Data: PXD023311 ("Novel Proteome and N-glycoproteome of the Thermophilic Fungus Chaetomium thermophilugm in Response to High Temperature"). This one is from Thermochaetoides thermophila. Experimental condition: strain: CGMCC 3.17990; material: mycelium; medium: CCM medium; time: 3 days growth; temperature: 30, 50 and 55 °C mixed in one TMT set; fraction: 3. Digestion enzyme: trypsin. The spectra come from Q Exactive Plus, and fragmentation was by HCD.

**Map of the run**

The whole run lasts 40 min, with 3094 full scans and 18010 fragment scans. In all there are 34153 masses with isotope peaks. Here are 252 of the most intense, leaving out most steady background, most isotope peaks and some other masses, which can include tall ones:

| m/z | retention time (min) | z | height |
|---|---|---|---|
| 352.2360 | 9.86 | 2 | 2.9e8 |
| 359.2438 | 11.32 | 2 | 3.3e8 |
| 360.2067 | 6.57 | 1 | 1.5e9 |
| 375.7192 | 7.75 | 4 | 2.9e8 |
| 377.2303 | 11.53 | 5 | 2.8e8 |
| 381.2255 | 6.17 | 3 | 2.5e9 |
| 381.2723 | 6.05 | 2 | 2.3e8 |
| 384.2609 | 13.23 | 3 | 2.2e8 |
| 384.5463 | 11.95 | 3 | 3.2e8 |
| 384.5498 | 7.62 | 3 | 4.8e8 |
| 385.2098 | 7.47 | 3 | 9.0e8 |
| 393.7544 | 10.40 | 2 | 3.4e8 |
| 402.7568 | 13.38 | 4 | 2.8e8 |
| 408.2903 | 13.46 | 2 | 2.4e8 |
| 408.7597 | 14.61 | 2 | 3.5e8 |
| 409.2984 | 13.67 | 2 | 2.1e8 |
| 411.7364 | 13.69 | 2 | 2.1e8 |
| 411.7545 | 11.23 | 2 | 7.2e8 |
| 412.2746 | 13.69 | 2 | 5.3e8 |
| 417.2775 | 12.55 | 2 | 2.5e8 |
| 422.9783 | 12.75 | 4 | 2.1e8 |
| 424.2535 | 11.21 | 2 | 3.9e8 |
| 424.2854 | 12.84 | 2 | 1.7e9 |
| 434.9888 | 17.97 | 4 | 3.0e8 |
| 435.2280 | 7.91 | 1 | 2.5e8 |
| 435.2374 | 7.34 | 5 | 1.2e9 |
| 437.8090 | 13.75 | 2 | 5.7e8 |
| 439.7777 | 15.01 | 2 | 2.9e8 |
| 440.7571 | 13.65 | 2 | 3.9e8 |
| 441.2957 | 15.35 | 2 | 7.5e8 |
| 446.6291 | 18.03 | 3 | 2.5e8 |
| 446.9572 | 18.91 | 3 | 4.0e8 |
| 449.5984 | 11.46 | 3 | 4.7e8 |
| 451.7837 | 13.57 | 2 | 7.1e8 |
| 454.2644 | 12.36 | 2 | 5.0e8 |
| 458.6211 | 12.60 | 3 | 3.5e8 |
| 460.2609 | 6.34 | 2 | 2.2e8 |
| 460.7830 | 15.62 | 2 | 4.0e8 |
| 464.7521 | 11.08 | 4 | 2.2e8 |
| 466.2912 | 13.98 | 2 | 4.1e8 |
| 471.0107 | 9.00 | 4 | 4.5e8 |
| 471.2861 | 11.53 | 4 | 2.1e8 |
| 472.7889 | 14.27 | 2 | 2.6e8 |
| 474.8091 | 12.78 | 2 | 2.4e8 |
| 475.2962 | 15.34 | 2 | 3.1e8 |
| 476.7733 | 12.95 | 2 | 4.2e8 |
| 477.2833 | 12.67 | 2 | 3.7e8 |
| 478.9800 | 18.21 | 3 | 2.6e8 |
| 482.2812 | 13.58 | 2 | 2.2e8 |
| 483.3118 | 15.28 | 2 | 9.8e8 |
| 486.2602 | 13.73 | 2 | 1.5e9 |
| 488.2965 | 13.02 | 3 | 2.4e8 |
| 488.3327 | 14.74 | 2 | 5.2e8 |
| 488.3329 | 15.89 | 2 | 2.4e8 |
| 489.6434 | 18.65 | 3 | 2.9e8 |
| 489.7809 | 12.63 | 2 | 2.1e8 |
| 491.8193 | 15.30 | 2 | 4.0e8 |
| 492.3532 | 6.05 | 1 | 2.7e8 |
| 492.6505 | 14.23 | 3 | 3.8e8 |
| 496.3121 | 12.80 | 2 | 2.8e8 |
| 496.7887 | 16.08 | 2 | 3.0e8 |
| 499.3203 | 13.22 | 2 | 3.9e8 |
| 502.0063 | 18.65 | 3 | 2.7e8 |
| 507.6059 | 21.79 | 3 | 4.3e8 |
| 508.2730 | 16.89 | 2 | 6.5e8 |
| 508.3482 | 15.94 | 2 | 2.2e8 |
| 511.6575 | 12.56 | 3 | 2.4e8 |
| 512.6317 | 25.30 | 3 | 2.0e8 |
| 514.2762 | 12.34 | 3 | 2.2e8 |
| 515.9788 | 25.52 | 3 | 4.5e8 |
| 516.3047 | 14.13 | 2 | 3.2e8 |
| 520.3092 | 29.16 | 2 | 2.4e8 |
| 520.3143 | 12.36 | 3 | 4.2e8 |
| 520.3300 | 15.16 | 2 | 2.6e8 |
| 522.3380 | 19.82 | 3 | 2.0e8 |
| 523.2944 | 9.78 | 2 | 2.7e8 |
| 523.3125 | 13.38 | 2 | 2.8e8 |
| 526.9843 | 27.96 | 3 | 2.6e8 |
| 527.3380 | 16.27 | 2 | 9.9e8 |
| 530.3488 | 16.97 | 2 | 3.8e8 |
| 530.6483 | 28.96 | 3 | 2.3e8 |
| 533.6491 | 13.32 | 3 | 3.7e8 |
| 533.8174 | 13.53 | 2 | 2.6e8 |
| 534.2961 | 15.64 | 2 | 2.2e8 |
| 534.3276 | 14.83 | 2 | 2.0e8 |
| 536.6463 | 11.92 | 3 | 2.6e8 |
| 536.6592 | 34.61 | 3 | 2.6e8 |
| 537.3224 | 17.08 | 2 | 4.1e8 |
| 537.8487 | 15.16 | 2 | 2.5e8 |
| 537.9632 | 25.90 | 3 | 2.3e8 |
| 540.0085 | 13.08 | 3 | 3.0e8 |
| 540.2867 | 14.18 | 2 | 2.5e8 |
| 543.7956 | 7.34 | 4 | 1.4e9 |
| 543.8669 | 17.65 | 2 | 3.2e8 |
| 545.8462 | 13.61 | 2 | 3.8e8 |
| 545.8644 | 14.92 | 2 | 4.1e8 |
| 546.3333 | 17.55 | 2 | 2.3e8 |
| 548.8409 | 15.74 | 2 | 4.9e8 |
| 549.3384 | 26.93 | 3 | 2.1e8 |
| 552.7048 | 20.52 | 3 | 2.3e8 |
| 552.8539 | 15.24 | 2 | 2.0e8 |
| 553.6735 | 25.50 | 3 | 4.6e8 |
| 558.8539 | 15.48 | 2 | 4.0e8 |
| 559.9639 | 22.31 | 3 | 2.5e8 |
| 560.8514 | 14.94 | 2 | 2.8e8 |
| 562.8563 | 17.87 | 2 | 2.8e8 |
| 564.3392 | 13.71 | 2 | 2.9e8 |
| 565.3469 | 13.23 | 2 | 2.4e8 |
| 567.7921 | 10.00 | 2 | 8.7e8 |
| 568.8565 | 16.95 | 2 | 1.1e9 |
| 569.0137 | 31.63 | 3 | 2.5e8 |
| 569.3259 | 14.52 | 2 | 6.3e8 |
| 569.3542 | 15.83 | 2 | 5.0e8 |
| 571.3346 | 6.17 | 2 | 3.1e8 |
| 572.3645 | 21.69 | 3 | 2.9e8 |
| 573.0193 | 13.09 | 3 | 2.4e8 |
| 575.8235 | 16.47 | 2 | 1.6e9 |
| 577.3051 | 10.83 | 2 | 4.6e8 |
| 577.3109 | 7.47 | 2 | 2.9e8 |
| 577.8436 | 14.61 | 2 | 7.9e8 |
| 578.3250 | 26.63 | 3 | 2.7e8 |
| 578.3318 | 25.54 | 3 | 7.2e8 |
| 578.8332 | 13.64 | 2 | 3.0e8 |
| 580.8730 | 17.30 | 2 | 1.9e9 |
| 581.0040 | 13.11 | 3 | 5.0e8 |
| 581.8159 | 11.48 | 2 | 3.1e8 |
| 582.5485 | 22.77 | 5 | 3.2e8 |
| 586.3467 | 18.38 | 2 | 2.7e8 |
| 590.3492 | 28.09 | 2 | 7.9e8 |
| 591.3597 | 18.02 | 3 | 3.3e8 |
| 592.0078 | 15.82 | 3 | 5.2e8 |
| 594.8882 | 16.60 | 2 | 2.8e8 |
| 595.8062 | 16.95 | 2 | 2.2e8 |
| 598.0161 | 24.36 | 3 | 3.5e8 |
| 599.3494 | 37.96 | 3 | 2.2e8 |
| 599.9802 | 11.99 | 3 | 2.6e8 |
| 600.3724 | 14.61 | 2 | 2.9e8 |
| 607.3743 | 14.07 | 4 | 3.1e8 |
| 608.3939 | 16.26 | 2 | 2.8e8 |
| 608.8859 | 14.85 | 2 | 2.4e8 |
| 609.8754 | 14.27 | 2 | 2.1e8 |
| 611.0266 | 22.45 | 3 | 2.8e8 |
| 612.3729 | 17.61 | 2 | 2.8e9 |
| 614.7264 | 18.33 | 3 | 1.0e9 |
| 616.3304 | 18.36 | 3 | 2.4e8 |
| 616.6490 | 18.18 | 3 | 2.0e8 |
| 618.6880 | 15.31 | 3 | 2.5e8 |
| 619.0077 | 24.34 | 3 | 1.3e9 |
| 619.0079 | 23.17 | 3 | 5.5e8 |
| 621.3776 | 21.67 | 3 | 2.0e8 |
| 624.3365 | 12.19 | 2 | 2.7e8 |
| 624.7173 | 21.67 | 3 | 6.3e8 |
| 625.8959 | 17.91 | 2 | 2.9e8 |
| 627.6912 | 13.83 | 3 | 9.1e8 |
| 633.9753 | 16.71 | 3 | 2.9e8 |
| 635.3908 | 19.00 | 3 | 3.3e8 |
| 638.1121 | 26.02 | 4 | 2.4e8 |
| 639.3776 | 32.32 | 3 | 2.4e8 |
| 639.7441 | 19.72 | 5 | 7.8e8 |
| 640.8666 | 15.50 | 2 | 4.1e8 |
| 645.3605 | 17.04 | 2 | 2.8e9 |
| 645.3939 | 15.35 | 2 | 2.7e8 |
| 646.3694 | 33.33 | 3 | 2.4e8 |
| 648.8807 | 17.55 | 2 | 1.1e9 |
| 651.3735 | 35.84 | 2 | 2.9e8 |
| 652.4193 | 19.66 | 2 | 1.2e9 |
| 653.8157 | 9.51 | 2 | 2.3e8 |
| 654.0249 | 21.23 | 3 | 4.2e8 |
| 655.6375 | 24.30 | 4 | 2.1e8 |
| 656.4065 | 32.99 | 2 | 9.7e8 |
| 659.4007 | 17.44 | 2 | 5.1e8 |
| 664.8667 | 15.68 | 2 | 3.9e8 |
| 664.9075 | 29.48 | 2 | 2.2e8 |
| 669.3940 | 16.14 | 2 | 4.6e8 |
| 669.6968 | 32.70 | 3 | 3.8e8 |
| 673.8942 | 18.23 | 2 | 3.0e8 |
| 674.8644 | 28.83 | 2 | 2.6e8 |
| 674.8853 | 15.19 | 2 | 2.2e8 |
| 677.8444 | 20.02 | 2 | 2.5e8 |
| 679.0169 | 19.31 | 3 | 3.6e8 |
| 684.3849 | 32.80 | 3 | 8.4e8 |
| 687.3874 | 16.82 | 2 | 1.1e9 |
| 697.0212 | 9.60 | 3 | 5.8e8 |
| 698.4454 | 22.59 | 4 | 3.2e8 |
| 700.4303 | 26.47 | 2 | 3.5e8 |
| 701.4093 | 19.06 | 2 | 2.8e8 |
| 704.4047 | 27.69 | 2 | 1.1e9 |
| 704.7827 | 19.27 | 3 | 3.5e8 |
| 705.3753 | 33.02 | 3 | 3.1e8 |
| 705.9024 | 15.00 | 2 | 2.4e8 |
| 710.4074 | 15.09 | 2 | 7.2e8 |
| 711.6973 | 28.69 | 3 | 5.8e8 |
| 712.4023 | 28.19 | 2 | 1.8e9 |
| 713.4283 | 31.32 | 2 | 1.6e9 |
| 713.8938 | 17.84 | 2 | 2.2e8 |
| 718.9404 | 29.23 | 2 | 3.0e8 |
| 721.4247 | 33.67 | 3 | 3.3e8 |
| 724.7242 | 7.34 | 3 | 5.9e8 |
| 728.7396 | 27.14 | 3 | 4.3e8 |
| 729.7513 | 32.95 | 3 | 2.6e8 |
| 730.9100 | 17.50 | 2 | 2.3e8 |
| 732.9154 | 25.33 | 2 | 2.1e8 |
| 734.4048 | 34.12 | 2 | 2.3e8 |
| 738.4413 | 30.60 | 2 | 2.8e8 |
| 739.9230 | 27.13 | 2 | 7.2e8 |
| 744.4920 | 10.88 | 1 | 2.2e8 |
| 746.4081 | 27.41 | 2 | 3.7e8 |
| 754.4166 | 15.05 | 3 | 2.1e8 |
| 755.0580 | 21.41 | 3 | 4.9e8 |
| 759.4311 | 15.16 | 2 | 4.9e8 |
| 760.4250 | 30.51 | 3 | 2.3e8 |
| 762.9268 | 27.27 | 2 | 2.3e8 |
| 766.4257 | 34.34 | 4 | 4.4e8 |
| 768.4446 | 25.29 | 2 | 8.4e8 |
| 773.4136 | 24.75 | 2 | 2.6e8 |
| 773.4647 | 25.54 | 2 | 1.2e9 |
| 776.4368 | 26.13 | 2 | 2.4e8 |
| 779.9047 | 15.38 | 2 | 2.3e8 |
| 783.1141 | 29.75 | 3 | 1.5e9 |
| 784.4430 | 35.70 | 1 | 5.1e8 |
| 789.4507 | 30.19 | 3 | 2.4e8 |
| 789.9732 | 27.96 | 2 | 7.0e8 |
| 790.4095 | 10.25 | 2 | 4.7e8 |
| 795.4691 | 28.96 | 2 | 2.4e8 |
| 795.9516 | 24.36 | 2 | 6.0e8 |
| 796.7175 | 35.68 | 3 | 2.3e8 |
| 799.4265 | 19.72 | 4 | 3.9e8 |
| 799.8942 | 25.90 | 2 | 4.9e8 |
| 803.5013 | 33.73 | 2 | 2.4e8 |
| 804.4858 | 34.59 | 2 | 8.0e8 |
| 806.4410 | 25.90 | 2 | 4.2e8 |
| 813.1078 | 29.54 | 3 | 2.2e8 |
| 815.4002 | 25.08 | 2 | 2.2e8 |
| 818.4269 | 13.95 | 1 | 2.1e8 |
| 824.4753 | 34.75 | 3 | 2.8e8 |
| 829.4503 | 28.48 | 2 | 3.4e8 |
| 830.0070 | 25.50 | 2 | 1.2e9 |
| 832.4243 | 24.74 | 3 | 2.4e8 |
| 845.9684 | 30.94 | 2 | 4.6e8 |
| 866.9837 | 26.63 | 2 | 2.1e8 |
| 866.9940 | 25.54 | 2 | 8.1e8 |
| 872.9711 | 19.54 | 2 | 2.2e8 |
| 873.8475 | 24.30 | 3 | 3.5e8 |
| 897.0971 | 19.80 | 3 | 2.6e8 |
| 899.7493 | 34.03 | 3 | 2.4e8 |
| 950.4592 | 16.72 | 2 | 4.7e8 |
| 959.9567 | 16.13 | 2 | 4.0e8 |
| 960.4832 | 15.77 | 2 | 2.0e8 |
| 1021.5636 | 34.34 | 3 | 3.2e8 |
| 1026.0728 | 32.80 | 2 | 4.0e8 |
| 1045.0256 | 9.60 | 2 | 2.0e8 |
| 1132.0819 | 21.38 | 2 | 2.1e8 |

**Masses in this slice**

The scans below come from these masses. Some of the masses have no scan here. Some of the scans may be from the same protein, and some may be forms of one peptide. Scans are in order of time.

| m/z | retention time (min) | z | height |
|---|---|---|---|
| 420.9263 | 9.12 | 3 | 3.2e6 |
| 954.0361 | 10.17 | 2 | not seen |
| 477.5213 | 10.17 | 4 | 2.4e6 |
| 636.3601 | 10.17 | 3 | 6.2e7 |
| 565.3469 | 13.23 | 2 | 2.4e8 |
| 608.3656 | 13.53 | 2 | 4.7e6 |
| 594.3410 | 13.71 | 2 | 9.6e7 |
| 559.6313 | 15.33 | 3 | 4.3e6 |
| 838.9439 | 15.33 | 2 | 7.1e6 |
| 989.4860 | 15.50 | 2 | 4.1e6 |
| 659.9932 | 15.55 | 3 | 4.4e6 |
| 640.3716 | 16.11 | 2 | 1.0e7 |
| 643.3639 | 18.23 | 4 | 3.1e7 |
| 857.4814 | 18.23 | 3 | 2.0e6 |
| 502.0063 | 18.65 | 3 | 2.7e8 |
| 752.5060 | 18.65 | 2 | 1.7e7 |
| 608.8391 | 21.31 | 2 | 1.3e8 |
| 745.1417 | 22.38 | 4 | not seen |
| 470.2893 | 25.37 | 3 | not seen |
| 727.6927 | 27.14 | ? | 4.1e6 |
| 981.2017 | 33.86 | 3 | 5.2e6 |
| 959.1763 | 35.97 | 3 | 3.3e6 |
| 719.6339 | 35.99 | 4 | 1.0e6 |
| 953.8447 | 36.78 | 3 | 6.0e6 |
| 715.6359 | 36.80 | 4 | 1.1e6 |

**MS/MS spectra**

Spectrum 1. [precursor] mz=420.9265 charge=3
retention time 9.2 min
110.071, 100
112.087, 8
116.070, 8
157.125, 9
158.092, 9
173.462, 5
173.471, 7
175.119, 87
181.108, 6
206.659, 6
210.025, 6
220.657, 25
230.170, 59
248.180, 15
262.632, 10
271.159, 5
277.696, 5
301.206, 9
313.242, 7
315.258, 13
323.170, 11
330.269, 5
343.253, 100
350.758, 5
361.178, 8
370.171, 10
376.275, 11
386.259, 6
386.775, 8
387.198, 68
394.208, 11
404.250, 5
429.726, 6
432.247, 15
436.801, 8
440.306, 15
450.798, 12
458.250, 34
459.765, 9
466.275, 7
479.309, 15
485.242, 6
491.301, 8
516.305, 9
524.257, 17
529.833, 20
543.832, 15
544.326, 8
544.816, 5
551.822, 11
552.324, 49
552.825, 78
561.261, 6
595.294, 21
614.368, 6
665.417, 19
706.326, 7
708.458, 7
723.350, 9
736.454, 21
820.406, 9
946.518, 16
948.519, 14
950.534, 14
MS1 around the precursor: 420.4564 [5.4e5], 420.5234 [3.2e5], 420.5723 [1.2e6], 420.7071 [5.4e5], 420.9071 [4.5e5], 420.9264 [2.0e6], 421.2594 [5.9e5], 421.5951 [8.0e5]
Putative IDs:
* (tmt)-LK(tmt)AEGER (0.55)
Identified fragments: 112.087: immonium R-NH3 | 158.092: y1-NH3 | 175.119: y1 | 230.170: tag ion | 315.258: a1 | 343.253: b1 | 350.758: b2++ | 361.178: y3 | 450.798: b4++ | 459.765: y6++ | 479.309: b5++ | 543.832: b6++ | 561.261: y5
Probably co-isolated: (tmt)-LPPQAHPDR (3+), giving 387.198: y3 | 440.306: b2 | 524.257: y4 | 595.294: y5 | 665.417: b4 | 723.350: y6 | 736.454: b5 | 820.406: y7

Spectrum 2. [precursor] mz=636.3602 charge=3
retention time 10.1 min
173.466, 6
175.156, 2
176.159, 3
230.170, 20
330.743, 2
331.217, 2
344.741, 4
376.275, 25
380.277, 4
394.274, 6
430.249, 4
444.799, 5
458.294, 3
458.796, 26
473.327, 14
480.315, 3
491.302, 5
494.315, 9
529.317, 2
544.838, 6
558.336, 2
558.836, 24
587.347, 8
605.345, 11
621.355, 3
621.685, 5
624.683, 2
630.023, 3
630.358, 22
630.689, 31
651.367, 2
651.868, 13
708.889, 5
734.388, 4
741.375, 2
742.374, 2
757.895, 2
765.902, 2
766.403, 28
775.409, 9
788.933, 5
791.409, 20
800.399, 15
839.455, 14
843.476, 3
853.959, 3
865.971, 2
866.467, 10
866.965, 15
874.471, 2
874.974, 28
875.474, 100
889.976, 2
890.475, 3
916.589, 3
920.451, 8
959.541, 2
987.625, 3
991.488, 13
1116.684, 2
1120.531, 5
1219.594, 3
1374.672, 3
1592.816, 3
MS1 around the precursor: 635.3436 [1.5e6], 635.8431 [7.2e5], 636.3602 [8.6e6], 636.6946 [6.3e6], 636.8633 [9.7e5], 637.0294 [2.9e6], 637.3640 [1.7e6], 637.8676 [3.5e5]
Putative IDs:
* (tmt)-TK(tmt)VEAEGENDK(tmt) (0.99)
Identified fragments: 230.170: tag ion | 331.217: b1 | 344.741: b2++ | 376.275: y1 | 394.274: b3++ | 458.796: b4++ | 491.302: y2 | 494.315: b5++ | 558.836: b6++ | 587.347: b7++ | 605.345: y3 | 630.358: p-H2O+++ | 630.689: p-NH3+++ | 651.868: b8++ | 708.889: b9++ | 734.388: y4 | 757.895: b10-NH3++ | 766.403: b10++ | 788.933: y10++ | 791.409: y5 | 916.589: b4 | 920.451: y6 | 987.625: b5 | 991.488: y7 | 1120.531: y8 | 1219.594: y9

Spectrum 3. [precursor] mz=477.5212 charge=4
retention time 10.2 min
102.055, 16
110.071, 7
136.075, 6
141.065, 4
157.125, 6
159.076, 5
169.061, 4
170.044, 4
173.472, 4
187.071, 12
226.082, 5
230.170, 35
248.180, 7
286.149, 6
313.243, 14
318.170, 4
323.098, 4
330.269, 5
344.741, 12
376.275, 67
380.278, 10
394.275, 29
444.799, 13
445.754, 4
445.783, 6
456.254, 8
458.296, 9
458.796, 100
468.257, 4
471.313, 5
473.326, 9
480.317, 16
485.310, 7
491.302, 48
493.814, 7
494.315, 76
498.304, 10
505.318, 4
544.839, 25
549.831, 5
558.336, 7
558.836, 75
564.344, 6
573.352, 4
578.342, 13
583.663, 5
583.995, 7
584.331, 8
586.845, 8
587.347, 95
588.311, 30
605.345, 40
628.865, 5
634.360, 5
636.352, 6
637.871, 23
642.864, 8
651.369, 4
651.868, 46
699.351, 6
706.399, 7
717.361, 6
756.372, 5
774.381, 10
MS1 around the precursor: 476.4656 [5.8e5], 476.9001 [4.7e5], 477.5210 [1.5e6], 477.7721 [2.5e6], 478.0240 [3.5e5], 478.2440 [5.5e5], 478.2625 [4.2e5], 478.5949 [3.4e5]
Same neutral mass as scan 2, in a different charge state and at about the same time. Recurring here: scan 2's b4++, b5++, b6++, b7++, b8++, y1, y2 and y3.
Putative IDs:
* (tmt)-TK(tmt)VEAEGENDK(tmt) (0.99)
Identified fragments: 102.055: immonium E | 159.076: int(EG-CO) | 169.061: int(EG-H2O) | 187.071: int(EG) | 230.170: tag ion | 344.741: b2++ | 376.275: y1 | 394.275: b3++ | 458.796: b4++ | 485.310: b5-H2O++ | 491.302: y2 | 494.315: b5++ | 549.831: b6-H2O++ | 558.836: b6++ | 578.342: b7-H2O++ | 587.347: b7++ | 605.345: y3 | 642.864: b8-H2O++ | 651.868: b8++ | 717.361: y4-NH3 | 774.381: y5-NH3

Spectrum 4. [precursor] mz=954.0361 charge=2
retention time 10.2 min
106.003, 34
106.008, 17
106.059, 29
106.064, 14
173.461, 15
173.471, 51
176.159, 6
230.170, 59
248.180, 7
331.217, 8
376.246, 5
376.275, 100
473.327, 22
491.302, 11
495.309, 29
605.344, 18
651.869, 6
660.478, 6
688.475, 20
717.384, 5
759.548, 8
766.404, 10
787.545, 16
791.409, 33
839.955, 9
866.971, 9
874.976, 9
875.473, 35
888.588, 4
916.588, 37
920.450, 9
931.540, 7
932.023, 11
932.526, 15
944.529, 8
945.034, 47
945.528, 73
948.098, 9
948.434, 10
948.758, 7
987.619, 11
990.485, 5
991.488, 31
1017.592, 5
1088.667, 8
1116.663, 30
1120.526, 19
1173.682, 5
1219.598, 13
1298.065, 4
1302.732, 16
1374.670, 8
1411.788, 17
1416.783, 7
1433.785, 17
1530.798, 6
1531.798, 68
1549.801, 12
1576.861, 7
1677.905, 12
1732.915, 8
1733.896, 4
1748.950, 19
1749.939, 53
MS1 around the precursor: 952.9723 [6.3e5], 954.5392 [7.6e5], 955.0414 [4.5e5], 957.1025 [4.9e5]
The same neutral mass as scan 2, at another charge and at about the same time. Recurring here: that scan's y1, y2, y3, y5, y6, y7, y8 and y9.
Putative IDs:
* (tmt)-TK(tmt)VEAEGENDK(tmt) (0.99)
Identified fragments: 230.170: tag ion | 331.217: b1 | 376.275: y1 | 491.302: y2 | 605.344: y3 | 651.869: b8++ | 660.478: a2 | 688.475: b2 | 759.548: a3 | 766.404: b10++ | 787.545: b3 | 791.409: y5 | 888.588: a4 | 916.588: b4 | 920.450: y6 | 945.034: p-H2O++ | 945.528: p-NH3++ | 987.619: b5 | 991.488: y7 | 1088.667: a6 | 1116.663: b6 | 1120.526: y8 | 1173.682: b7 | 1219.598: y9 | 1302.732: b8 | 1416.783: b9 | 1531.798: b10 | 1576.861: y10

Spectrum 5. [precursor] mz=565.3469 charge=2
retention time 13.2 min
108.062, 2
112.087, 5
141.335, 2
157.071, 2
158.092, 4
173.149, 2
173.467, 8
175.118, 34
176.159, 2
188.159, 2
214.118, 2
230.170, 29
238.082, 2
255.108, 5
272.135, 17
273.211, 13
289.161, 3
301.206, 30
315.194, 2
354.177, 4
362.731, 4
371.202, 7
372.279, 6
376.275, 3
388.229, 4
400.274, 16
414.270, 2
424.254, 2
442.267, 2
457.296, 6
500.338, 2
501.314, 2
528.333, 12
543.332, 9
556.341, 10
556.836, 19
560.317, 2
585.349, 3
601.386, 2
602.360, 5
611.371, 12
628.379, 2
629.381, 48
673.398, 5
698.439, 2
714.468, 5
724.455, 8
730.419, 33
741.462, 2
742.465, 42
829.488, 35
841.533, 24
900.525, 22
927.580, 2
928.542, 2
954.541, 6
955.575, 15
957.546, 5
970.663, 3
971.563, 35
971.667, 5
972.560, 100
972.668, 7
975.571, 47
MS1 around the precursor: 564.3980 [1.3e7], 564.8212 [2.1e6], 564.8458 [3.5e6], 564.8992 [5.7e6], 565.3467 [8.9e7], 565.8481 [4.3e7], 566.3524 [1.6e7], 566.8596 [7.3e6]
Putative IDs:
* (tmt)-AVGATIVNR (0.99)
Identified fragments: 112.087: immonium R-NH3 | 158.092: y1-NH3 | 175.118: y1 | 214.118: int(VN) | 230.170: tag ion | 272.135: y2-NH3 | 273.211: a1 | 289.161: y2 | 301.206: b1 | 371.202: y3-NH3 | 372.279: a2 | 388.229: y3 | 400.274: b2 | 457.296: b3 | 500.338: a4 | 501.314: y4 | 528.333: b4 | 556.341: p-H2O++ | 556.836: p-NH3++ | 601.386: a5 | 602.360: y5 | 611.371: b5-H2O | 629.381: b5 | 673.398: y6 | 714.468: a6 | 724.455: b6-H2O | 730.419: y7 | 742.465: b6 | 829.488: y8 | 841.533: b7 | 927.580: a8 | 955.575: b8

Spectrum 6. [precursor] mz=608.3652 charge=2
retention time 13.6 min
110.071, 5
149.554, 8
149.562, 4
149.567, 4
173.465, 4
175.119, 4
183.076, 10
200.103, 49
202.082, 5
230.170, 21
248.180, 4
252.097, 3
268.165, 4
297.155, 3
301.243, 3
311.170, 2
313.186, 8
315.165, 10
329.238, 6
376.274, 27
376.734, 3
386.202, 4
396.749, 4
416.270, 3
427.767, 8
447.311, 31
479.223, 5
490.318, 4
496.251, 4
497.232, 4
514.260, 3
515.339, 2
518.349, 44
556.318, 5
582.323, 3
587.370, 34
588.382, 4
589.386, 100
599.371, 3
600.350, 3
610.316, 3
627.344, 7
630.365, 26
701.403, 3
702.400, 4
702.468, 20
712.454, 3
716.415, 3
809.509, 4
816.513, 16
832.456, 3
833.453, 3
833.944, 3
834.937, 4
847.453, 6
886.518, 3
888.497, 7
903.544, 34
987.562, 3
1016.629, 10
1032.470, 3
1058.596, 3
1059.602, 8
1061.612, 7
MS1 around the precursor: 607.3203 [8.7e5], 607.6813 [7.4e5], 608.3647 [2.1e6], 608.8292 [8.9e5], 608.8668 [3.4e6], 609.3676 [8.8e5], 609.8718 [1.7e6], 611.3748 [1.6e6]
Putative IDs:
* AQISNIAAAK(tmt) (0.99)
Identified fragments: 183.076: b2-NH3 | 200.103: b2 | 202.082: int(SN) | 230.170: tag ion | 297.155: int(ISN-H2O) | 313.186: b3 | 315.165: int(ISN) | 376.274: y1 | 386.202: int(SNIA) | 447.311: y2 | 496.251: b5-H2O | 497.232: b5-NH3 | 514.260: b5 | 518.349: y3 | 589.386: y4 | 610.316: b6-NH3 | 627.344: b6 | 702.468: y5 | 816.513: y6 | 886.518: y7-NH3 | 903.544: y7 | 1016.629: y8

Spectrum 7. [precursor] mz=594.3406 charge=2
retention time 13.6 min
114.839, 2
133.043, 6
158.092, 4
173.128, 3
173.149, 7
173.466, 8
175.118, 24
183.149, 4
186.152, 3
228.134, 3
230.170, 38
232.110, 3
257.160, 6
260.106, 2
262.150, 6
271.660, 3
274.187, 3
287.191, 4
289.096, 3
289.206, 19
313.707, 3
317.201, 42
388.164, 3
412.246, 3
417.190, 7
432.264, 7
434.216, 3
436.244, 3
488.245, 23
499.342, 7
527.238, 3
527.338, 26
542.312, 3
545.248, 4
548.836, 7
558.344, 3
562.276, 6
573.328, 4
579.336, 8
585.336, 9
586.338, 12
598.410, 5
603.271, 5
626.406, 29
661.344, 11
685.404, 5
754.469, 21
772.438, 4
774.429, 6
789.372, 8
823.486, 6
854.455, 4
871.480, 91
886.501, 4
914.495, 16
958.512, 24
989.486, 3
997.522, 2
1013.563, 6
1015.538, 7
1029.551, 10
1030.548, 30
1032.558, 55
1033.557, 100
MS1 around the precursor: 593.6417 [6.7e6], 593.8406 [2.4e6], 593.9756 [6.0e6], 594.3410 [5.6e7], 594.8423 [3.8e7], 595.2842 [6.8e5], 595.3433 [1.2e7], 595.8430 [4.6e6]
Putative IDs:
* (tmt)-SPIVQC(cam)VR (0.99)
Identified fragments: 133.043: immonium C(cam) | 158.092: y1-NH3 | 175.118: y1 | 228.134: int(VQ) | 230.170: tag ion | 232.110: int(C(cam)V-CO) | 257.160: y2-NH3 | 260.106: int(C(cam)V) | 274.187: y2 | 289.096: int(QC(cam)) | 289.206: a1 | 317.201: b1 | 388.164: int(VQC(cam)) | 417.190: y3-NH3 | 434.216: y3 | 436.244: y7++ | 499.342: a3 | 527.338: b3 | 545.248: y4-NH3 | 562.276: y4 | 585.336: p-H2O++ | 598.410: a4 | 626.406: b4 | 661.344: y5 | 754.469: b5 | 774.429: y6 | 854.455: y7-NH3 | 871.480: y7 | 886.501: a6 | 914.495: b6 | 1013.563: b7

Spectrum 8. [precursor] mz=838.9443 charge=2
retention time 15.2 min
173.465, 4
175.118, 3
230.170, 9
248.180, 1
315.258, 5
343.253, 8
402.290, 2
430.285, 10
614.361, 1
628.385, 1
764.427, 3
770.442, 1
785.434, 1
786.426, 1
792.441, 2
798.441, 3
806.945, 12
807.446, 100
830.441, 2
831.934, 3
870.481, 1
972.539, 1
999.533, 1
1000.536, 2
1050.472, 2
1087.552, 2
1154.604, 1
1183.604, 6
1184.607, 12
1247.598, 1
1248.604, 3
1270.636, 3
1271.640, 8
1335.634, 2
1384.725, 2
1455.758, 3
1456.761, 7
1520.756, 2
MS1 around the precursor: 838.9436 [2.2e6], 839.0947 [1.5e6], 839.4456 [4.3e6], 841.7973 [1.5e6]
Putative IDs:
* (tmt)-LSPGGGATEM(ox)AVSVR (0.90)
Identified fragments: 175.118: y1 | 230.170: tag ion | 315.258: a1 | 343.253: b1 | 402.290: a2 | 430.285: b2 | 614.361: y6-CH4SO | 806.945: p-CH4SO++ | 870.481: b8 | 999.533: b9 | 1183.604: y13-CH4SO | 1247.598: y13 | 1270.636: y14-CH4SO

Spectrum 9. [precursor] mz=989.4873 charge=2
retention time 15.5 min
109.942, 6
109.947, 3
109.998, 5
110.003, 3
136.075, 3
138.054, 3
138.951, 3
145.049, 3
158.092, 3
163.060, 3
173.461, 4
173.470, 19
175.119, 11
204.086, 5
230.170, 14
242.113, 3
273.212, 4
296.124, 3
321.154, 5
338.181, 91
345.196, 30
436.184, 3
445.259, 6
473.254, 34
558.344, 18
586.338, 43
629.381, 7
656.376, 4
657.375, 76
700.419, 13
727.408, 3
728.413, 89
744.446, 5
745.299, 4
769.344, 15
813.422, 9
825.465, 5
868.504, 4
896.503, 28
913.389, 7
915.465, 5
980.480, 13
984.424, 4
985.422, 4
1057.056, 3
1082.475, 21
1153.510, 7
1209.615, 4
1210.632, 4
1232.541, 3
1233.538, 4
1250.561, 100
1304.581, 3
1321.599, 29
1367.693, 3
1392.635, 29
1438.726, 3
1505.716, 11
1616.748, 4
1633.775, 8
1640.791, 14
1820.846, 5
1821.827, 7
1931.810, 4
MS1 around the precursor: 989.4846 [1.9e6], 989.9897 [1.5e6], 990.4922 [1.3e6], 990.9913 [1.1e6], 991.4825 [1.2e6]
Putative IDs:
* (tmt)-DQLAAPAPSESAASDYR (0.99)
Identified fragments: 136.075: immonium Y | 158.092: y1-NH3 | 175.119: y1 | 230.170: tag ion | 321.154: y2-NH3 | 338.181: y2 | 345.196: b1 | 436.184: y3-NH3 | 445.259: a2 | 473.254: b2 | 558.344: a3 | 586.338: b3 | 629.381: a4 | 657.375: b4 | 700.419: a5 | 728.413: b5 | 769.344: y7 | 825.465: b6 | 868.504: a7 | 896.503: b7 | 980.480: p-H2O++ | 985.422: y9 | 1082.475: y10 | 1153.510: y11 | 1232.541: y12-H2O | 1233.538: y12-NH3 | 1250.561: y12 | 1304.581: y13-NH3 | 1321.599: y13 | 1367.693: b12 | 1392.635: y14 | 1438.726: b13 | 1505.716: y15 | 1616.748: y16-NH3 | 1633.775: y16 | 1640.791: b15

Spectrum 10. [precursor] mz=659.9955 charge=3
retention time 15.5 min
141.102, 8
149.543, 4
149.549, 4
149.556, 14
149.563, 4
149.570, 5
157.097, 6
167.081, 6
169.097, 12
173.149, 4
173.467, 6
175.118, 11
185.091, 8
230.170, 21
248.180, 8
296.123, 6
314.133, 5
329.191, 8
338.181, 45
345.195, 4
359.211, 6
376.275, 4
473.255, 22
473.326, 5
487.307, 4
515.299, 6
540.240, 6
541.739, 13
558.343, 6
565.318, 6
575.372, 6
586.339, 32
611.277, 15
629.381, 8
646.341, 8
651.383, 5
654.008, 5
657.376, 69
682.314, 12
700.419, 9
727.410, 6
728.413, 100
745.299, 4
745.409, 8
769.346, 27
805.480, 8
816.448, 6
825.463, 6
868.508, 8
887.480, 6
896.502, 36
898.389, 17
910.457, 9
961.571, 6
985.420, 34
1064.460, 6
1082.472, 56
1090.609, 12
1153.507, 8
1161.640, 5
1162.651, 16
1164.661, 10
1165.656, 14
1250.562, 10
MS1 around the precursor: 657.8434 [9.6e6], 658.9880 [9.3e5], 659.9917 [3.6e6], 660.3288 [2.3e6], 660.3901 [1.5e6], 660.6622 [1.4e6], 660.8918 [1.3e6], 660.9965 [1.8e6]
Same neutral mass as scan 9, at another charge and at about the same time. The peaks in common include that scan's b7, y1, y2, y7, y9, y10, y11 and y12.
Putative IDs:
* (tmt)-DQLAAPAPSESAASDYR (0.99)
Identified fragments: 141.102: int(AP-CO) | 157.097: int(PS-CO) | 167.081: int(PS-H2O) | 169.097: int(AP) | 175.118: y1 | 185.091: int(PS) | 230.170: tag ion | 296.123: int(PSE-H2O) | 314.133: int(PSE) | 338.181: y2 | 345.195: b1 | 473.255: b2 | 540.240: y4 | 541.739: y10++ | 558.343: a3 | 586.339: b3 | 611.277: y5 | 629.381: a4 | 657.376: b4 | 682.314: y6 | 700.419: a5 | 728.413: b5 | 769.346: y7 | 825.463: b6 | 868.508: a7 | 896.502: b7 | 898.389: y8 | 985.420: y9 | 1064.460: y10-H2O | 1082.472: y10 | 1153.507: y11 | 1250.562: y12

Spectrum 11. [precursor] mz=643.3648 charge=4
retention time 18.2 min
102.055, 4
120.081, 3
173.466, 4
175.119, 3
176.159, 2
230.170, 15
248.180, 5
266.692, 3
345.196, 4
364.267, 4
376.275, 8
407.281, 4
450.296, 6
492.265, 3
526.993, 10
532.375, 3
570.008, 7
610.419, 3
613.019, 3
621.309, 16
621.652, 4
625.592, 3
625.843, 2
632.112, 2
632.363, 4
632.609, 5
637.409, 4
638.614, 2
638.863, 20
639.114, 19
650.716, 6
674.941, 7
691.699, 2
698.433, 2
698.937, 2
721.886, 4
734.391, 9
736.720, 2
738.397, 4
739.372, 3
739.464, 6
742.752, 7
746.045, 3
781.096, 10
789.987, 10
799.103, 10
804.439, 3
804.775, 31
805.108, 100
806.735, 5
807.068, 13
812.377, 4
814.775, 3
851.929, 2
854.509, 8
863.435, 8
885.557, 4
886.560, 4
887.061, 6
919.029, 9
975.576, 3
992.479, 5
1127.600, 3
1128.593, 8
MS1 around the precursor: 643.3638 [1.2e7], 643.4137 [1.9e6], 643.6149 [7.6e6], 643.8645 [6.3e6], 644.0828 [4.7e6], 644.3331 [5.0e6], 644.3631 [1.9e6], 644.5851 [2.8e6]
Putative IDs:
* (tmt)-DFEIEETEEEK(tmt)K(tmt)K(tmt) (0.99)
Identified fragments: 102.055: immonium E | 120.081: immonium F | 230.170: tag ion | 345.196: b1 | 364.267: y3+++ | 376.275: y1 | 407.281: y4+++ | 450.296: y5+++ | 492.265: b2 | 526.993: y7+++ | 570.008: y8+++ | 610.419: y4++ | 613.019: y9+++ | 621.309: b3 | 638.863: p-H2O++++ | 639.114: p-NH3++++ | 650.716: y10+++ | 674.941: y5++ | 734.391: b4 | 739.464: y6++ | 742.752: y12+++ | 789.987: y7++ | 854.509: y8++ | 863.435: b5 | 919.029: y9++ | 975.576: y10++ | 992.479: b6

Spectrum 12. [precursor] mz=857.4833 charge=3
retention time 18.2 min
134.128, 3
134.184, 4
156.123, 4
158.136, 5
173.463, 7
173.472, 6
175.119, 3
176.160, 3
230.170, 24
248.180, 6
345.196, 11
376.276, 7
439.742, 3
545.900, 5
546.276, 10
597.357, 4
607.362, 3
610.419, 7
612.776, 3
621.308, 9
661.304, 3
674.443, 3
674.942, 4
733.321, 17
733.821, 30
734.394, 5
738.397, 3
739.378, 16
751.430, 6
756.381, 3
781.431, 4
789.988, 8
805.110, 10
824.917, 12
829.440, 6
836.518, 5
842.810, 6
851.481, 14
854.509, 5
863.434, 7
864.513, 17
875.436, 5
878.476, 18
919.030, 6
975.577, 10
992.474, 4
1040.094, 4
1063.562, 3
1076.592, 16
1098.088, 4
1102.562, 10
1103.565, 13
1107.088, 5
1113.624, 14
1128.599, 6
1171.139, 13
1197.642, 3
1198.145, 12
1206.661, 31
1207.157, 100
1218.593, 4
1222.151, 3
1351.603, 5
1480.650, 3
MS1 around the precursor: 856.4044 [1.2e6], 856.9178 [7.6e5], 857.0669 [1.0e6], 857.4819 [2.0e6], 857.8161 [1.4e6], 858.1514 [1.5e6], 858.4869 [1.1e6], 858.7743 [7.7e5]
Same neutral mass as scan 11, at another charge and at about the same time. Shared peaks include that scan's b6, y1, y4++, y5++, y7++, y8++, y9++ and y10++.
Putative IDs:
* (tmt)-DFEIEETEEEK(tmt)K(tmt)K(tmt) (0.99)
Identified fragments: 230.170: tag ion | 345.196: b1 | 376.276: y1 | 545.900: y3++ | 610.419: y4++ | 621.308: b3 | 674.942: y5++ | 734.394: b4 | 789.988: y7++ | 851.481: p-H2O+++ | 854.509: y8++ | 863.434: b5 | 919.030: y9++ | 975.577: y10++ | 992.474: b6 | 1040.094: y11++ | 1098.088: b12++ | 1113.624: y12++ | 1351.603: b9 | 1480.650: b10

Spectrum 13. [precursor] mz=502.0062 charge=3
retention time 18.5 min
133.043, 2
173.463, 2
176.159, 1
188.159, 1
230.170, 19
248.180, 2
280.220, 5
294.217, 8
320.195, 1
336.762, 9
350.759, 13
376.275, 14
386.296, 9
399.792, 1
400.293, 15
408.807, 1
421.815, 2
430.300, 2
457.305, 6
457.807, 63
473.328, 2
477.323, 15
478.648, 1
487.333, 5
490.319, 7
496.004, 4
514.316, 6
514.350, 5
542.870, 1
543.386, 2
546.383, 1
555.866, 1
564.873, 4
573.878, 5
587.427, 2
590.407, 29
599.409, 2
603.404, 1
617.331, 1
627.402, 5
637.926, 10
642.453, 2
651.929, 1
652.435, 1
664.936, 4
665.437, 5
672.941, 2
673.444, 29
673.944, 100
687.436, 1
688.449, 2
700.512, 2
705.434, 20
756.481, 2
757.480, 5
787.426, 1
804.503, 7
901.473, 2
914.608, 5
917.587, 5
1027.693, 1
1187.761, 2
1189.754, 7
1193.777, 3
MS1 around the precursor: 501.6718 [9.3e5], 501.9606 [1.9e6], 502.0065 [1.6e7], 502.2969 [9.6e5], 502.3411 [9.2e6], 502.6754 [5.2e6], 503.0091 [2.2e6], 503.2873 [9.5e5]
Putative IDs:
* (tmt)-K(tmt)LVDITK(tmt) (0.99)
Identified fragments: 230.170: tag ion | 294.217: b1++ | 350.759: b2++ | 376.275: y1 | 400.293: b3++ | 457.807: b4++ | 477.323: y2 | 496.004: p-H2O+++ | 514.350: b5++ | 555.866: b6-H2O++ | 564.873: b6++ | 587.427: b1 | 590.407: y3 | 700.512: b2 | 705.434: y4 | 804.503: y5 | 914.608: b4 | 917.587: y6 | 1027.693: b5

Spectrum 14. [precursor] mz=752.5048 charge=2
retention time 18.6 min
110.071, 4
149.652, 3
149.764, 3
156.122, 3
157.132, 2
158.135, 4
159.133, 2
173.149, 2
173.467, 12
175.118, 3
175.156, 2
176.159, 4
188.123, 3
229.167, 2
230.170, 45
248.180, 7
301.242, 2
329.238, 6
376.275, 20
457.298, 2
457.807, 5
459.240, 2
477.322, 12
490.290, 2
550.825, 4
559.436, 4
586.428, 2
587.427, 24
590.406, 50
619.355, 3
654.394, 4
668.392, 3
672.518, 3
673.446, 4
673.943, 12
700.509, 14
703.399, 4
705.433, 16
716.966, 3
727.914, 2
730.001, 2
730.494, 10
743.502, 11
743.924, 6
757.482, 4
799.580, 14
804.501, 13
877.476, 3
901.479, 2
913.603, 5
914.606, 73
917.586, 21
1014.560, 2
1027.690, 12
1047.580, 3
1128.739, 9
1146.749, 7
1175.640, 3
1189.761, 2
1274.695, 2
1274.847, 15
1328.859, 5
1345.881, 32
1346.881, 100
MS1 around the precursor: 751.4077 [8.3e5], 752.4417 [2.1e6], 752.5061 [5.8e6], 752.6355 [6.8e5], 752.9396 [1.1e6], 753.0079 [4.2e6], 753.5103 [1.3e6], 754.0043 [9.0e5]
Same neutral mass as scan 13, in a different charge state and at about the same time. Recurring here: that scan's b4++, b5, y1, y2, y3, y4, y5 and y6.
Putative IDs:
* (tmt)-K(tmt)LVDITK(tmt) (0.99)
Identified fragments: 230.170: tag ion | 376.275: y1 | 457.807: b4++ | 477.322: y2 | 559.436: a1 | 587.427: b1 | 590.406: y3 | 672.518: a2 | 700.509: b2 | 705.433: y4 | 743.502: p-H2O++ | 799.580: b3 | 804.501: y5 | 914.606: b4 | 917.586: y6 | 1027.690: b5 | 1128.739: b6
Probably co-isolated: (tmt)-VQGIC(cam)NLNK(tmt) (2+), giving 457.298: b2 | 877.476: y5 | 901.479: b6 | 1014.560: b7 | 1047.580: y7 | 1175.640: y8

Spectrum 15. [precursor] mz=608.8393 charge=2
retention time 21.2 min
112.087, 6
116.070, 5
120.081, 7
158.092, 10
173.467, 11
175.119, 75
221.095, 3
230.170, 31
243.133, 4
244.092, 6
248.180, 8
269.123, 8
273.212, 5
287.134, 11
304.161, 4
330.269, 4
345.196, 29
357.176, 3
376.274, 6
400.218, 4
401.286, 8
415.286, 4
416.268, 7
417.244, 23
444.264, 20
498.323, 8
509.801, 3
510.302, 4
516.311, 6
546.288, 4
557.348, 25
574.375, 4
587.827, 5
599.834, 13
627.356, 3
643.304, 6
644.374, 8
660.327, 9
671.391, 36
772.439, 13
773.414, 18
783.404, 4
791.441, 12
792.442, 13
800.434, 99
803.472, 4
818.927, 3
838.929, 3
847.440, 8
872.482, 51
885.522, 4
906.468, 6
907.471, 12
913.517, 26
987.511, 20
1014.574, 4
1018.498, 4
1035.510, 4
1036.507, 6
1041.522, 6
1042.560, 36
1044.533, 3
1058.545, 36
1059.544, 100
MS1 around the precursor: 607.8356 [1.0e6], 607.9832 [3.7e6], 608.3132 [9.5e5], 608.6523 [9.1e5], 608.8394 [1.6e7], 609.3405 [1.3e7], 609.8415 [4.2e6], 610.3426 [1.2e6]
Putative IDs:
* (tmt)-DVLNEIER (0.99)
Identified fragments: 112.087: immonium R-NH3 | 158.092: y1-NH3 | 175.119: y1 | 230.170: tag ion | 243.133: int(EI) | 244.092: int(NE) | 287.134: y2-NH3 | 304.161: y2 | 345.196: b1 | 357.176: int(LNE) | 400.218: y3-NH3 | 416.268: a2 | 417.244: y3 | 444.264: b2 | 546.288: y4 | 557.348: b3 | 599.834: p-H2O++ | 643.304: y5-NH3 | 660.327: y5 | 671.391: b4 | 772.439: a5 | 773.414: y6 | 783.404: b5-NH3 | 800.434: b5 | 872.482: y7 | 885.522: a6 | 913.517: b6 | 1042.560: b7

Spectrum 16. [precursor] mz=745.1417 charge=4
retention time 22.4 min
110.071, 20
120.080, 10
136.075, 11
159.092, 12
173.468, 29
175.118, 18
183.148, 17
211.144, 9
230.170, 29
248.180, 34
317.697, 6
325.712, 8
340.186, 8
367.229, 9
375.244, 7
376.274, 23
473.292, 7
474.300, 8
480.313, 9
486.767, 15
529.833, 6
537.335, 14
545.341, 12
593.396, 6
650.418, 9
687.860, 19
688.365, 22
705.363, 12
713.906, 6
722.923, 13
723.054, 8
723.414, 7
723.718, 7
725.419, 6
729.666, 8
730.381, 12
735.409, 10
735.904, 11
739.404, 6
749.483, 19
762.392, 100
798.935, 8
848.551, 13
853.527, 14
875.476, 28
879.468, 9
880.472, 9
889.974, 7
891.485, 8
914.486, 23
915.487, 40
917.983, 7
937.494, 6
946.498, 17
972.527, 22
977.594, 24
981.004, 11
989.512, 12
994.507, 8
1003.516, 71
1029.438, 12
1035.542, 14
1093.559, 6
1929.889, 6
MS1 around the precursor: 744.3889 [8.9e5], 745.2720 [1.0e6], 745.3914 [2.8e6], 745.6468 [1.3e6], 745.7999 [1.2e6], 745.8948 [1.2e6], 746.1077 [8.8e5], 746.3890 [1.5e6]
Putative IDs:
* (tmt)-HILGVVEPGTHGSTYGGNPLGC(cam)AVSIR (0.99)
Identified fragments: 110.071: immonium H | 136.075: immonium Y | 175.118: y1 | 183.148: int(PL-CO) | 211.144: int(PL) | 230.170: tag ion | 325.712: b4++ | 367.229: b1 | 375.244: b5++ | 474.300: y4 | 480.313: b2 | 486.767: y9++ | 545.341: y5 | 593.396: b3 | 650.418: b4 | 705.363: y6 | 713.906: b12++ | 749.483: b5 | 762.392: y7 | 798.935: b14-H2O++ | 848.551: b6 | 875.476: y8 | 880.472: b15-H2O++ | 917.983: b16++ | 937.494: b17-H2O++ | 946.498: b17++ | 972.527: y9 | 977.594: b7 | 994.507: b18-H2O++ | 1003.516: b18++

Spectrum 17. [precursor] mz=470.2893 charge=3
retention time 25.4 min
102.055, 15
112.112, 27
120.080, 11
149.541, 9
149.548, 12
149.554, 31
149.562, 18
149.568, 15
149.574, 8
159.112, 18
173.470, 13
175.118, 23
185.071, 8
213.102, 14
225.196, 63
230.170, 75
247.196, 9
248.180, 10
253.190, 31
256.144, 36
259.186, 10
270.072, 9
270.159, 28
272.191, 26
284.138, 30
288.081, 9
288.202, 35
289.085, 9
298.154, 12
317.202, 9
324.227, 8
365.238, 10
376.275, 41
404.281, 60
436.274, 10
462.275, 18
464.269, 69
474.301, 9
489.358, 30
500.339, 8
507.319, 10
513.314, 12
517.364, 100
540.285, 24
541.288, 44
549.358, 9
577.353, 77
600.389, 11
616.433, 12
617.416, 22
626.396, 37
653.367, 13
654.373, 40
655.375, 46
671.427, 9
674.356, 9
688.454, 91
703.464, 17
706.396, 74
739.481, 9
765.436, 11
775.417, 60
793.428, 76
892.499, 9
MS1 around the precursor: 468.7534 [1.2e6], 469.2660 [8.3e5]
Putative IDs: unassigned

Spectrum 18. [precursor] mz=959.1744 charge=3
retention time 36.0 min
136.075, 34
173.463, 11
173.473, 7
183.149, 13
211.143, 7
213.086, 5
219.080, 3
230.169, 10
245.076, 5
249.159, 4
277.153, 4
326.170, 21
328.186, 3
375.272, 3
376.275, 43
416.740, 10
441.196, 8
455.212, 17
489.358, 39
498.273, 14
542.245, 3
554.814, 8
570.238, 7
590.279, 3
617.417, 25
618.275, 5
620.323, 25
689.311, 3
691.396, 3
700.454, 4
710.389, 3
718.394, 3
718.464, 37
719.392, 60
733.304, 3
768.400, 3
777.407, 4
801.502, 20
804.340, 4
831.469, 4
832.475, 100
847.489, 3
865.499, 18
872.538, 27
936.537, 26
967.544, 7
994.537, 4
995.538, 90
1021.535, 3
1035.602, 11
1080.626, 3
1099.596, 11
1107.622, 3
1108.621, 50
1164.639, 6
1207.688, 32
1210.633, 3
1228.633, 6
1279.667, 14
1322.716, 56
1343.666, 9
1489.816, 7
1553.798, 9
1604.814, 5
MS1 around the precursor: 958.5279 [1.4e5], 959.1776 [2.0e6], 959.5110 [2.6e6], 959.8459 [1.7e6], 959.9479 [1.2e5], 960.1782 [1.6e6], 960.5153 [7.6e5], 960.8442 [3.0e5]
Putative IDs:
* (tmt)-NFEVLYLVDPIDEYAM(ox)TQLK(tmt) (0.99)
Identified fragments: 136.075: immonium Y | 183.149: int(PI-CO) | 211.143: int(PI) | 213.086: int(DP) | 219.080: int(AM(ox)) | 230.169: tag ion | 245.076: int(DE) | 249.159: int(LY-CO) | 277.153: int(LY) | 326.170: int(DPI) | 328.186: int(LVD) | 376.275: y1 | 441.196: int(DPID) | 455.212: int(PIDE) | 489.358: y2 | 617.417: y3 | 618.275: int(PIDEY) | 620.323: b3 | 689.311: int(PIDEYA) | 691.396: a4 | 700.454: y4-H2O | 718.464: y4 | 719.392: b4 | 768.400: y11-H2O++ | 777.407: y11++ | 801.502: y5-CH4SO | 832.475: b5 | 847.489: y5-H2O | 865.499: y5 | 872.538: y6-CH4SO | 936.537: y6 | 967.544: a6 | 995.538: b6 | 1035.602: y7-CH4SO | 1080.626: a7 | 1099.596: y7 | 1108.621: b7 | 1164.639: y8-CH4SO | 1207.688: b8 | 1210.633: y8-H2O | 1228.633: y8 | 1279.667: y9-CH4SO | 1322.716: b9 | 1343.666: y9 | 1553.798: y11

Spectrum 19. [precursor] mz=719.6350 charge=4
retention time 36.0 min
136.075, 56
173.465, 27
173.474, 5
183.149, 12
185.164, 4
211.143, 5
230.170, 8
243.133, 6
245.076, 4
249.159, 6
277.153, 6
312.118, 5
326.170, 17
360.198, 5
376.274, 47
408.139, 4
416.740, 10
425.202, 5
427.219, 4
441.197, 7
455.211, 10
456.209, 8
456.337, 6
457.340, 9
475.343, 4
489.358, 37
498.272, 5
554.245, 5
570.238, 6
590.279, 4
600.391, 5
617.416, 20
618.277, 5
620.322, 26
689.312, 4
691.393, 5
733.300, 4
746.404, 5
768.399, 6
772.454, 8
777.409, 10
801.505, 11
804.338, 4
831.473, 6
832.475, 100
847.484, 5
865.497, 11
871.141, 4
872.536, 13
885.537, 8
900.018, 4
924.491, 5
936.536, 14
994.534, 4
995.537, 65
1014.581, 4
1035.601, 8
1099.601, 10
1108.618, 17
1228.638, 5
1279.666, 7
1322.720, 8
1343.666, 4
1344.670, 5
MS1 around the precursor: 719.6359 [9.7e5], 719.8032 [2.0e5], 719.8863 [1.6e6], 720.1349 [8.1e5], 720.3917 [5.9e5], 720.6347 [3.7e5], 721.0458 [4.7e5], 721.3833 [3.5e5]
The same neutral mass as scan 18, at another charge and at about the same time. Recurring here: that scan's y2, y3, y5, y6, y7, y8, y9 and y11++.
Putative IDs:
* (tmt)-NFEVLYLVDPIDEYAM(ox)TQLK(tmt) (0.99)
Identified fragments: 136.075: immonium Y | 183.149: int(PI-CO) | 211.143: int(PI) | 230.170: tag ion | 245.076: int(DE) | 249.159: int(LY-CO) | 277.153: int(LY) | 326.170: int(DPI) | 376.274: y1 | 408.139: int(DEY) | 441.197: int(DPID) | 455.211: int(PIDE) | 489.358: y2 | 600.391: y3-NH3 | 617.416: y3 | 618.277: int(PIDEY) | 620.322: b3 | 689.312: int(PIDEYA) | 768.399: y11-H2O++ | 777.409: y11++ | 801.505: y5-CH4SO | 832.475: b5 | 847.484: y5-H2O | 865.497: y5 | 872.536: y6-CH4SO | 936.536: y6 | 995.537: b6 | 1035.601: y7-CH4SO | 1099.601: y7 | 1108.618: b7 | 1228.638: y8 | 1279.666: y9-CH4SO | 1322.720: b9 | 1343.666: y9 | 1344.670: y9 M+1

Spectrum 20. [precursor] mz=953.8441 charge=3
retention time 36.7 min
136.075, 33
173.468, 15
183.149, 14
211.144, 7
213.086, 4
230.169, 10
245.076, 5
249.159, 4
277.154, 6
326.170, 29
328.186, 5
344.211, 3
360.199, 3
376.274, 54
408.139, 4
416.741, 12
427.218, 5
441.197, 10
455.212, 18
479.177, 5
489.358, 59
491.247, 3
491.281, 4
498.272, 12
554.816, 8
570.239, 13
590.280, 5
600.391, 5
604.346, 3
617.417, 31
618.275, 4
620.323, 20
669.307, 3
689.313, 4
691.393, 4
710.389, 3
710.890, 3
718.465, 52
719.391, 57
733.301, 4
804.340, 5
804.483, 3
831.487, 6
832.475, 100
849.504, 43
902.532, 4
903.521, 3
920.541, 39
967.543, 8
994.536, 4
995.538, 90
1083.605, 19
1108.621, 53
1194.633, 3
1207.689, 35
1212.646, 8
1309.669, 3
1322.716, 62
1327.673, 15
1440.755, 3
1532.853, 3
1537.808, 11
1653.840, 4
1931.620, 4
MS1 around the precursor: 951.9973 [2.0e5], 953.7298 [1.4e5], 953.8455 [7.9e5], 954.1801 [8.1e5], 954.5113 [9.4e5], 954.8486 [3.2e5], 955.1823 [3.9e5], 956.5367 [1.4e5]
Compared with scan 18, the neutral mass is about 15.99 Da lighter. Recurring here: scan 18's b6, b7, b8, b9, y1, y2, y3 and y4. Moved by the same mass: that scan's y5 to 849.504, y6 to 920.541, y7 to 1083.605, y8 to 1212.646, y9 to 1327.673.
Putative IDs:
* (tmt)-NFEVLYLVDPIDEYAMTQLK(tmt) (0.99)
Identified fragments: 136.075: immonium Y | 183.149: int(PI-CO) | 211.144: int(PI) | 213.086: int(DP) | 230.169: tag ion | 245.076: int(DE) | 249.159: int(LY-CO) | 277.154: int(LY) | 326.170: int(DPI) | 328.186: int(LVD) | 344.211: b1 | 376.274: y1 | 408.139: int(DEY) | 416.741: y5-NH3++ | 441.197: int(DPID) | 455.212: int(PIDE) | 479.177: int(DEYA) | 489.358: y2 | 491.247: int(YLVD) | 491.281: b2 | 600.391: y3-NH3 | 617.417: y3 | 618.275: int(PIDEY) | 620.323: b3 | 689.313: int(PIDEYA) | 691.393: a4 | 718.465: y4 | 719.391: b4 | 804.483: a5 | 831.487: y5-H2O | 832.475: b5 | 849.504: y5 | 902.532: y6-H2O | 903.521: y6-NH3 | 920.541: y6 | 967.543: a6 | 995.538: b6 | 1083.605: y7 | 1108.621: b7 | 1194.633: y8-H2O | 1207.689: b8 | 1212.646: y8 | 1309.669: y9-H2O | 1322.716: b9 | 1327.673: y9 | 1440.755: y10 | 1532.853: b11 | 1537.808: y11

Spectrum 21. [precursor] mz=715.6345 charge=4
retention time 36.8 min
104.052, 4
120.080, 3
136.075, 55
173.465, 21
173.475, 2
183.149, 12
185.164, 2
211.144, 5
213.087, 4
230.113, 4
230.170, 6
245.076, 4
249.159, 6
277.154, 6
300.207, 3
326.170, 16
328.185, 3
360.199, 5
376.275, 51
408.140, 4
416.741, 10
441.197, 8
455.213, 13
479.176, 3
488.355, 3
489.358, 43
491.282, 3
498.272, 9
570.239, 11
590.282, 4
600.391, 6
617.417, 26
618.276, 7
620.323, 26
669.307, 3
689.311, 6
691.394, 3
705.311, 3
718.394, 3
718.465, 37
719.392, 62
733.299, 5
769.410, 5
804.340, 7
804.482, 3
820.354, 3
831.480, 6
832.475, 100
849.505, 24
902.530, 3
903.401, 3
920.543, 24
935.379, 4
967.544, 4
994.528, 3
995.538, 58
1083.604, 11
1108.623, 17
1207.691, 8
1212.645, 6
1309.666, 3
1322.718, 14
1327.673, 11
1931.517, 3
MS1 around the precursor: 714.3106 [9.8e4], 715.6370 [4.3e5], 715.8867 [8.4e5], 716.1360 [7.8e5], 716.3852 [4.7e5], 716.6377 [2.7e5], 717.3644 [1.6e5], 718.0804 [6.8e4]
The same neutral mass as scan 20, in a different charge state and at about the same time. Recurring here: that scan's y2, y3, y4, y5, y6, y7, y8 and y9.
Putative IDs:
* (tmt)-NFEVLYLVDPIDEYAMTQLK(tmt) (0.99)
Identified fragments: 104.052: immonium M | 120.080: immonium F | 136.075: immonium Y | 183.149: int(PI-CO) | 211.144: int(PI) | 213.087: int(DP) | 230.113: int(TQ) | 230.170: tag ion | 245.076: int(DE) | 249.159: int(LY-CO) | 277.154: int(LY) | 326.170: int(DPI) | 328.185: int(LVD) | 376.275: y1 | 408.140: int(DEY) | 416.741: y5-NH3++ | 441.197: int(DPID) | 455.213: int(PIDE) | 479.176: int(DEYA) | 489.358: y2 | 491.282: b2 | 600.391: y3-NH3 | 617.417: y3 | 618.276: int(PIDEY) | 620.323: b3 | 689.311: int(PIDEYA) | 691.394: a4 | 718.465: y4 | 719.392: b4 | 769.410: y11++ | 804.482: a5 | 832.475: b5 | 849.505: y5 | 902.530: y6-H2O | 920.543: y6 | 967.544: a6 | 995.538: b6 | 1083.604: y7 | 1108.623: b7 | 1207.691: b8 | 1212.645: y8 | 1309.666: y9-H2O | 1322.718: b9 | 1327.673: y9

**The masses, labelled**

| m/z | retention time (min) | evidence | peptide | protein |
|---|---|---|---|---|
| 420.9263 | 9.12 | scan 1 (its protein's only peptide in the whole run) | (tmt)-LK(tmt)AEGER (uncertain) | Uncharacterized protein (G0S4V1), if the peptide is right (rests on one peptide) |
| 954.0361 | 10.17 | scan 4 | (tmt)-TK(tmt)VEAEGENDK(tmt) | Heat shock protein hsp90-like protein (G0SH15) |
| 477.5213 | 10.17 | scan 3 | (tmt)-TK(tmt)VEAEGENDK(tmt) | Heat shock protein hsp90-like protein (G0SH15) |
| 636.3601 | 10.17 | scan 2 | (tmt)-TK(tmt)VEAEGENDK(tmt) | Heat shock protein hsp90-like protein (G0SH15) |
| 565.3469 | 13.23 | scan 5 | (tmt)-AVGATIVNR | T-complex protein 1 subunit gamma (G0RZC0) |
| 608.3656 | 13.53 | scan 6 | AQISNIAAAK(tmt) | T-complex protein 1 subunit gamma (G0RZC0) |
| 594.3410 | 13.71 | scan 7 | (tmt)-SPIVQC(cam)VR | Ornithine aminotransferase (G0SFI4) |
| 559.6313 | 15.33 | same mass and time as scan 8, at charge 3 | (tmt)-LSPGGGATEM(ox)AVSVR | T-complex protein 1 subunit gamma (G0RZC0) |
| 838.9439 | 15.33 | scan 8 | (tmt)-LSPGGGATEM(ox)AVSVR | T-complex protein 1 subunit gamma (G0RZC0) |
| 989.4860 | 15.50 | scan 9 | (tmt)-DQLAAPAPSESAASDYR | Putative GTP binding protein (G0S788) |
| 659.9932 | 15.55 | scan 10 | (tmt)-DQLAAPAPSESAASDYR | Putative GTP binding protein (G0S788) |
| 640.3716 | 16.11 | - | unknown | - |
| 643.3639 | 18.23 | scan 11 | (tmt)-DFEIEETEEEK(tmt)K(tmt)K(tmt) | Heat shock protein hsp90-like protein (G0SH15) |
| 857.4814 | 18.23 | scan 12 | (tmt)-DFEIEETEEEK(tmt)K(tmt)K(tmt) | Heat shock protein hsp90-like protein (G0SH15) |
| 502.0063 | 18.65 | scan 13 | (tmt)-K(tmt)LVDITK(tmt) | Heat shock protein hsp90-like protein (G0SH15) |
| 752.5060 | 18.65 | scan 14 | (tmt)-K(tmt)LVDITK(tmt) | Heat shock protein hsp90-like protein (G0SH15) |
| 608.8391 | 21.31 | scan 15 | (tmt)-DVLNEIER | T-complex protein 1 subunit gamma (G0RZC0) |
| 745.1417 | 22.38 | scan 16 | (tmt)-HILGVVEPGTHGSTYGGNPLGC(cam)AVSIR | Ornithine aminotransferase (G0SFI4) |
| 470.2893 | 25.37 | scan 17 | unknown | - |
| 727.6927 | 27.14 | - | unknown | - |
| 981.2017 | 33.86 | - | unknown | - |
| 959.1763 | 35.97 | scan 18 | (tmt)-NFEVLYLVDPIDEYAM(ox)TQLK(tmt) | Heat shock protein hsp90-like protein (G0SH15) |
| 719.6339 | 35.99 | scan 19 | (tmt)-NFEVLYLVDPIDEYAM(ox)TQLK(tmt) | Heat shock protein hsp90-like protein (G0SH15) |
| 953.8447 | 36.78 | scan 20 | (tmt)-NFEVLYLVDPIDEYAMTQLK(tmt) | Heat shock protein hsp90-like protein (G0SH15) |
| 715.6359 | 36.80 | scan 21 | (tmt)-NFEVLYLVDPIDEYAMTQLK(tmt) | Heat shock protein hsp90-like protein (G0SH15) |

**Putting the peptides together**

- Scans 2, 3, 4, 11, 12, 13, 14, 18, 19, 20 and 21: 4 peptides of Heat shock protein hsp90-like protein (CTHT_0068330, G0SH15, Chaetomium thermophilum). These scans cover residues 496-515, 521-540 and 628-638 of its 709 residues.
- Scans 5, 6, 8 and 15: 4 peptides of T-complex protein 1 subunit gamma (CTHT_0002430, G0RZC0, Chaetomium thermophilum). These scans cover residues 44-53, 348-356, 404-411 and 429-443 of its 562 residues.
- Scans 7 and 16: 2 peptides of Ornithine aminotransferase (CTHT_0070940, G0SFI4, Chaetomium thermophilum). These scans cover residues 306-332 and 362-369 of its 447 residues.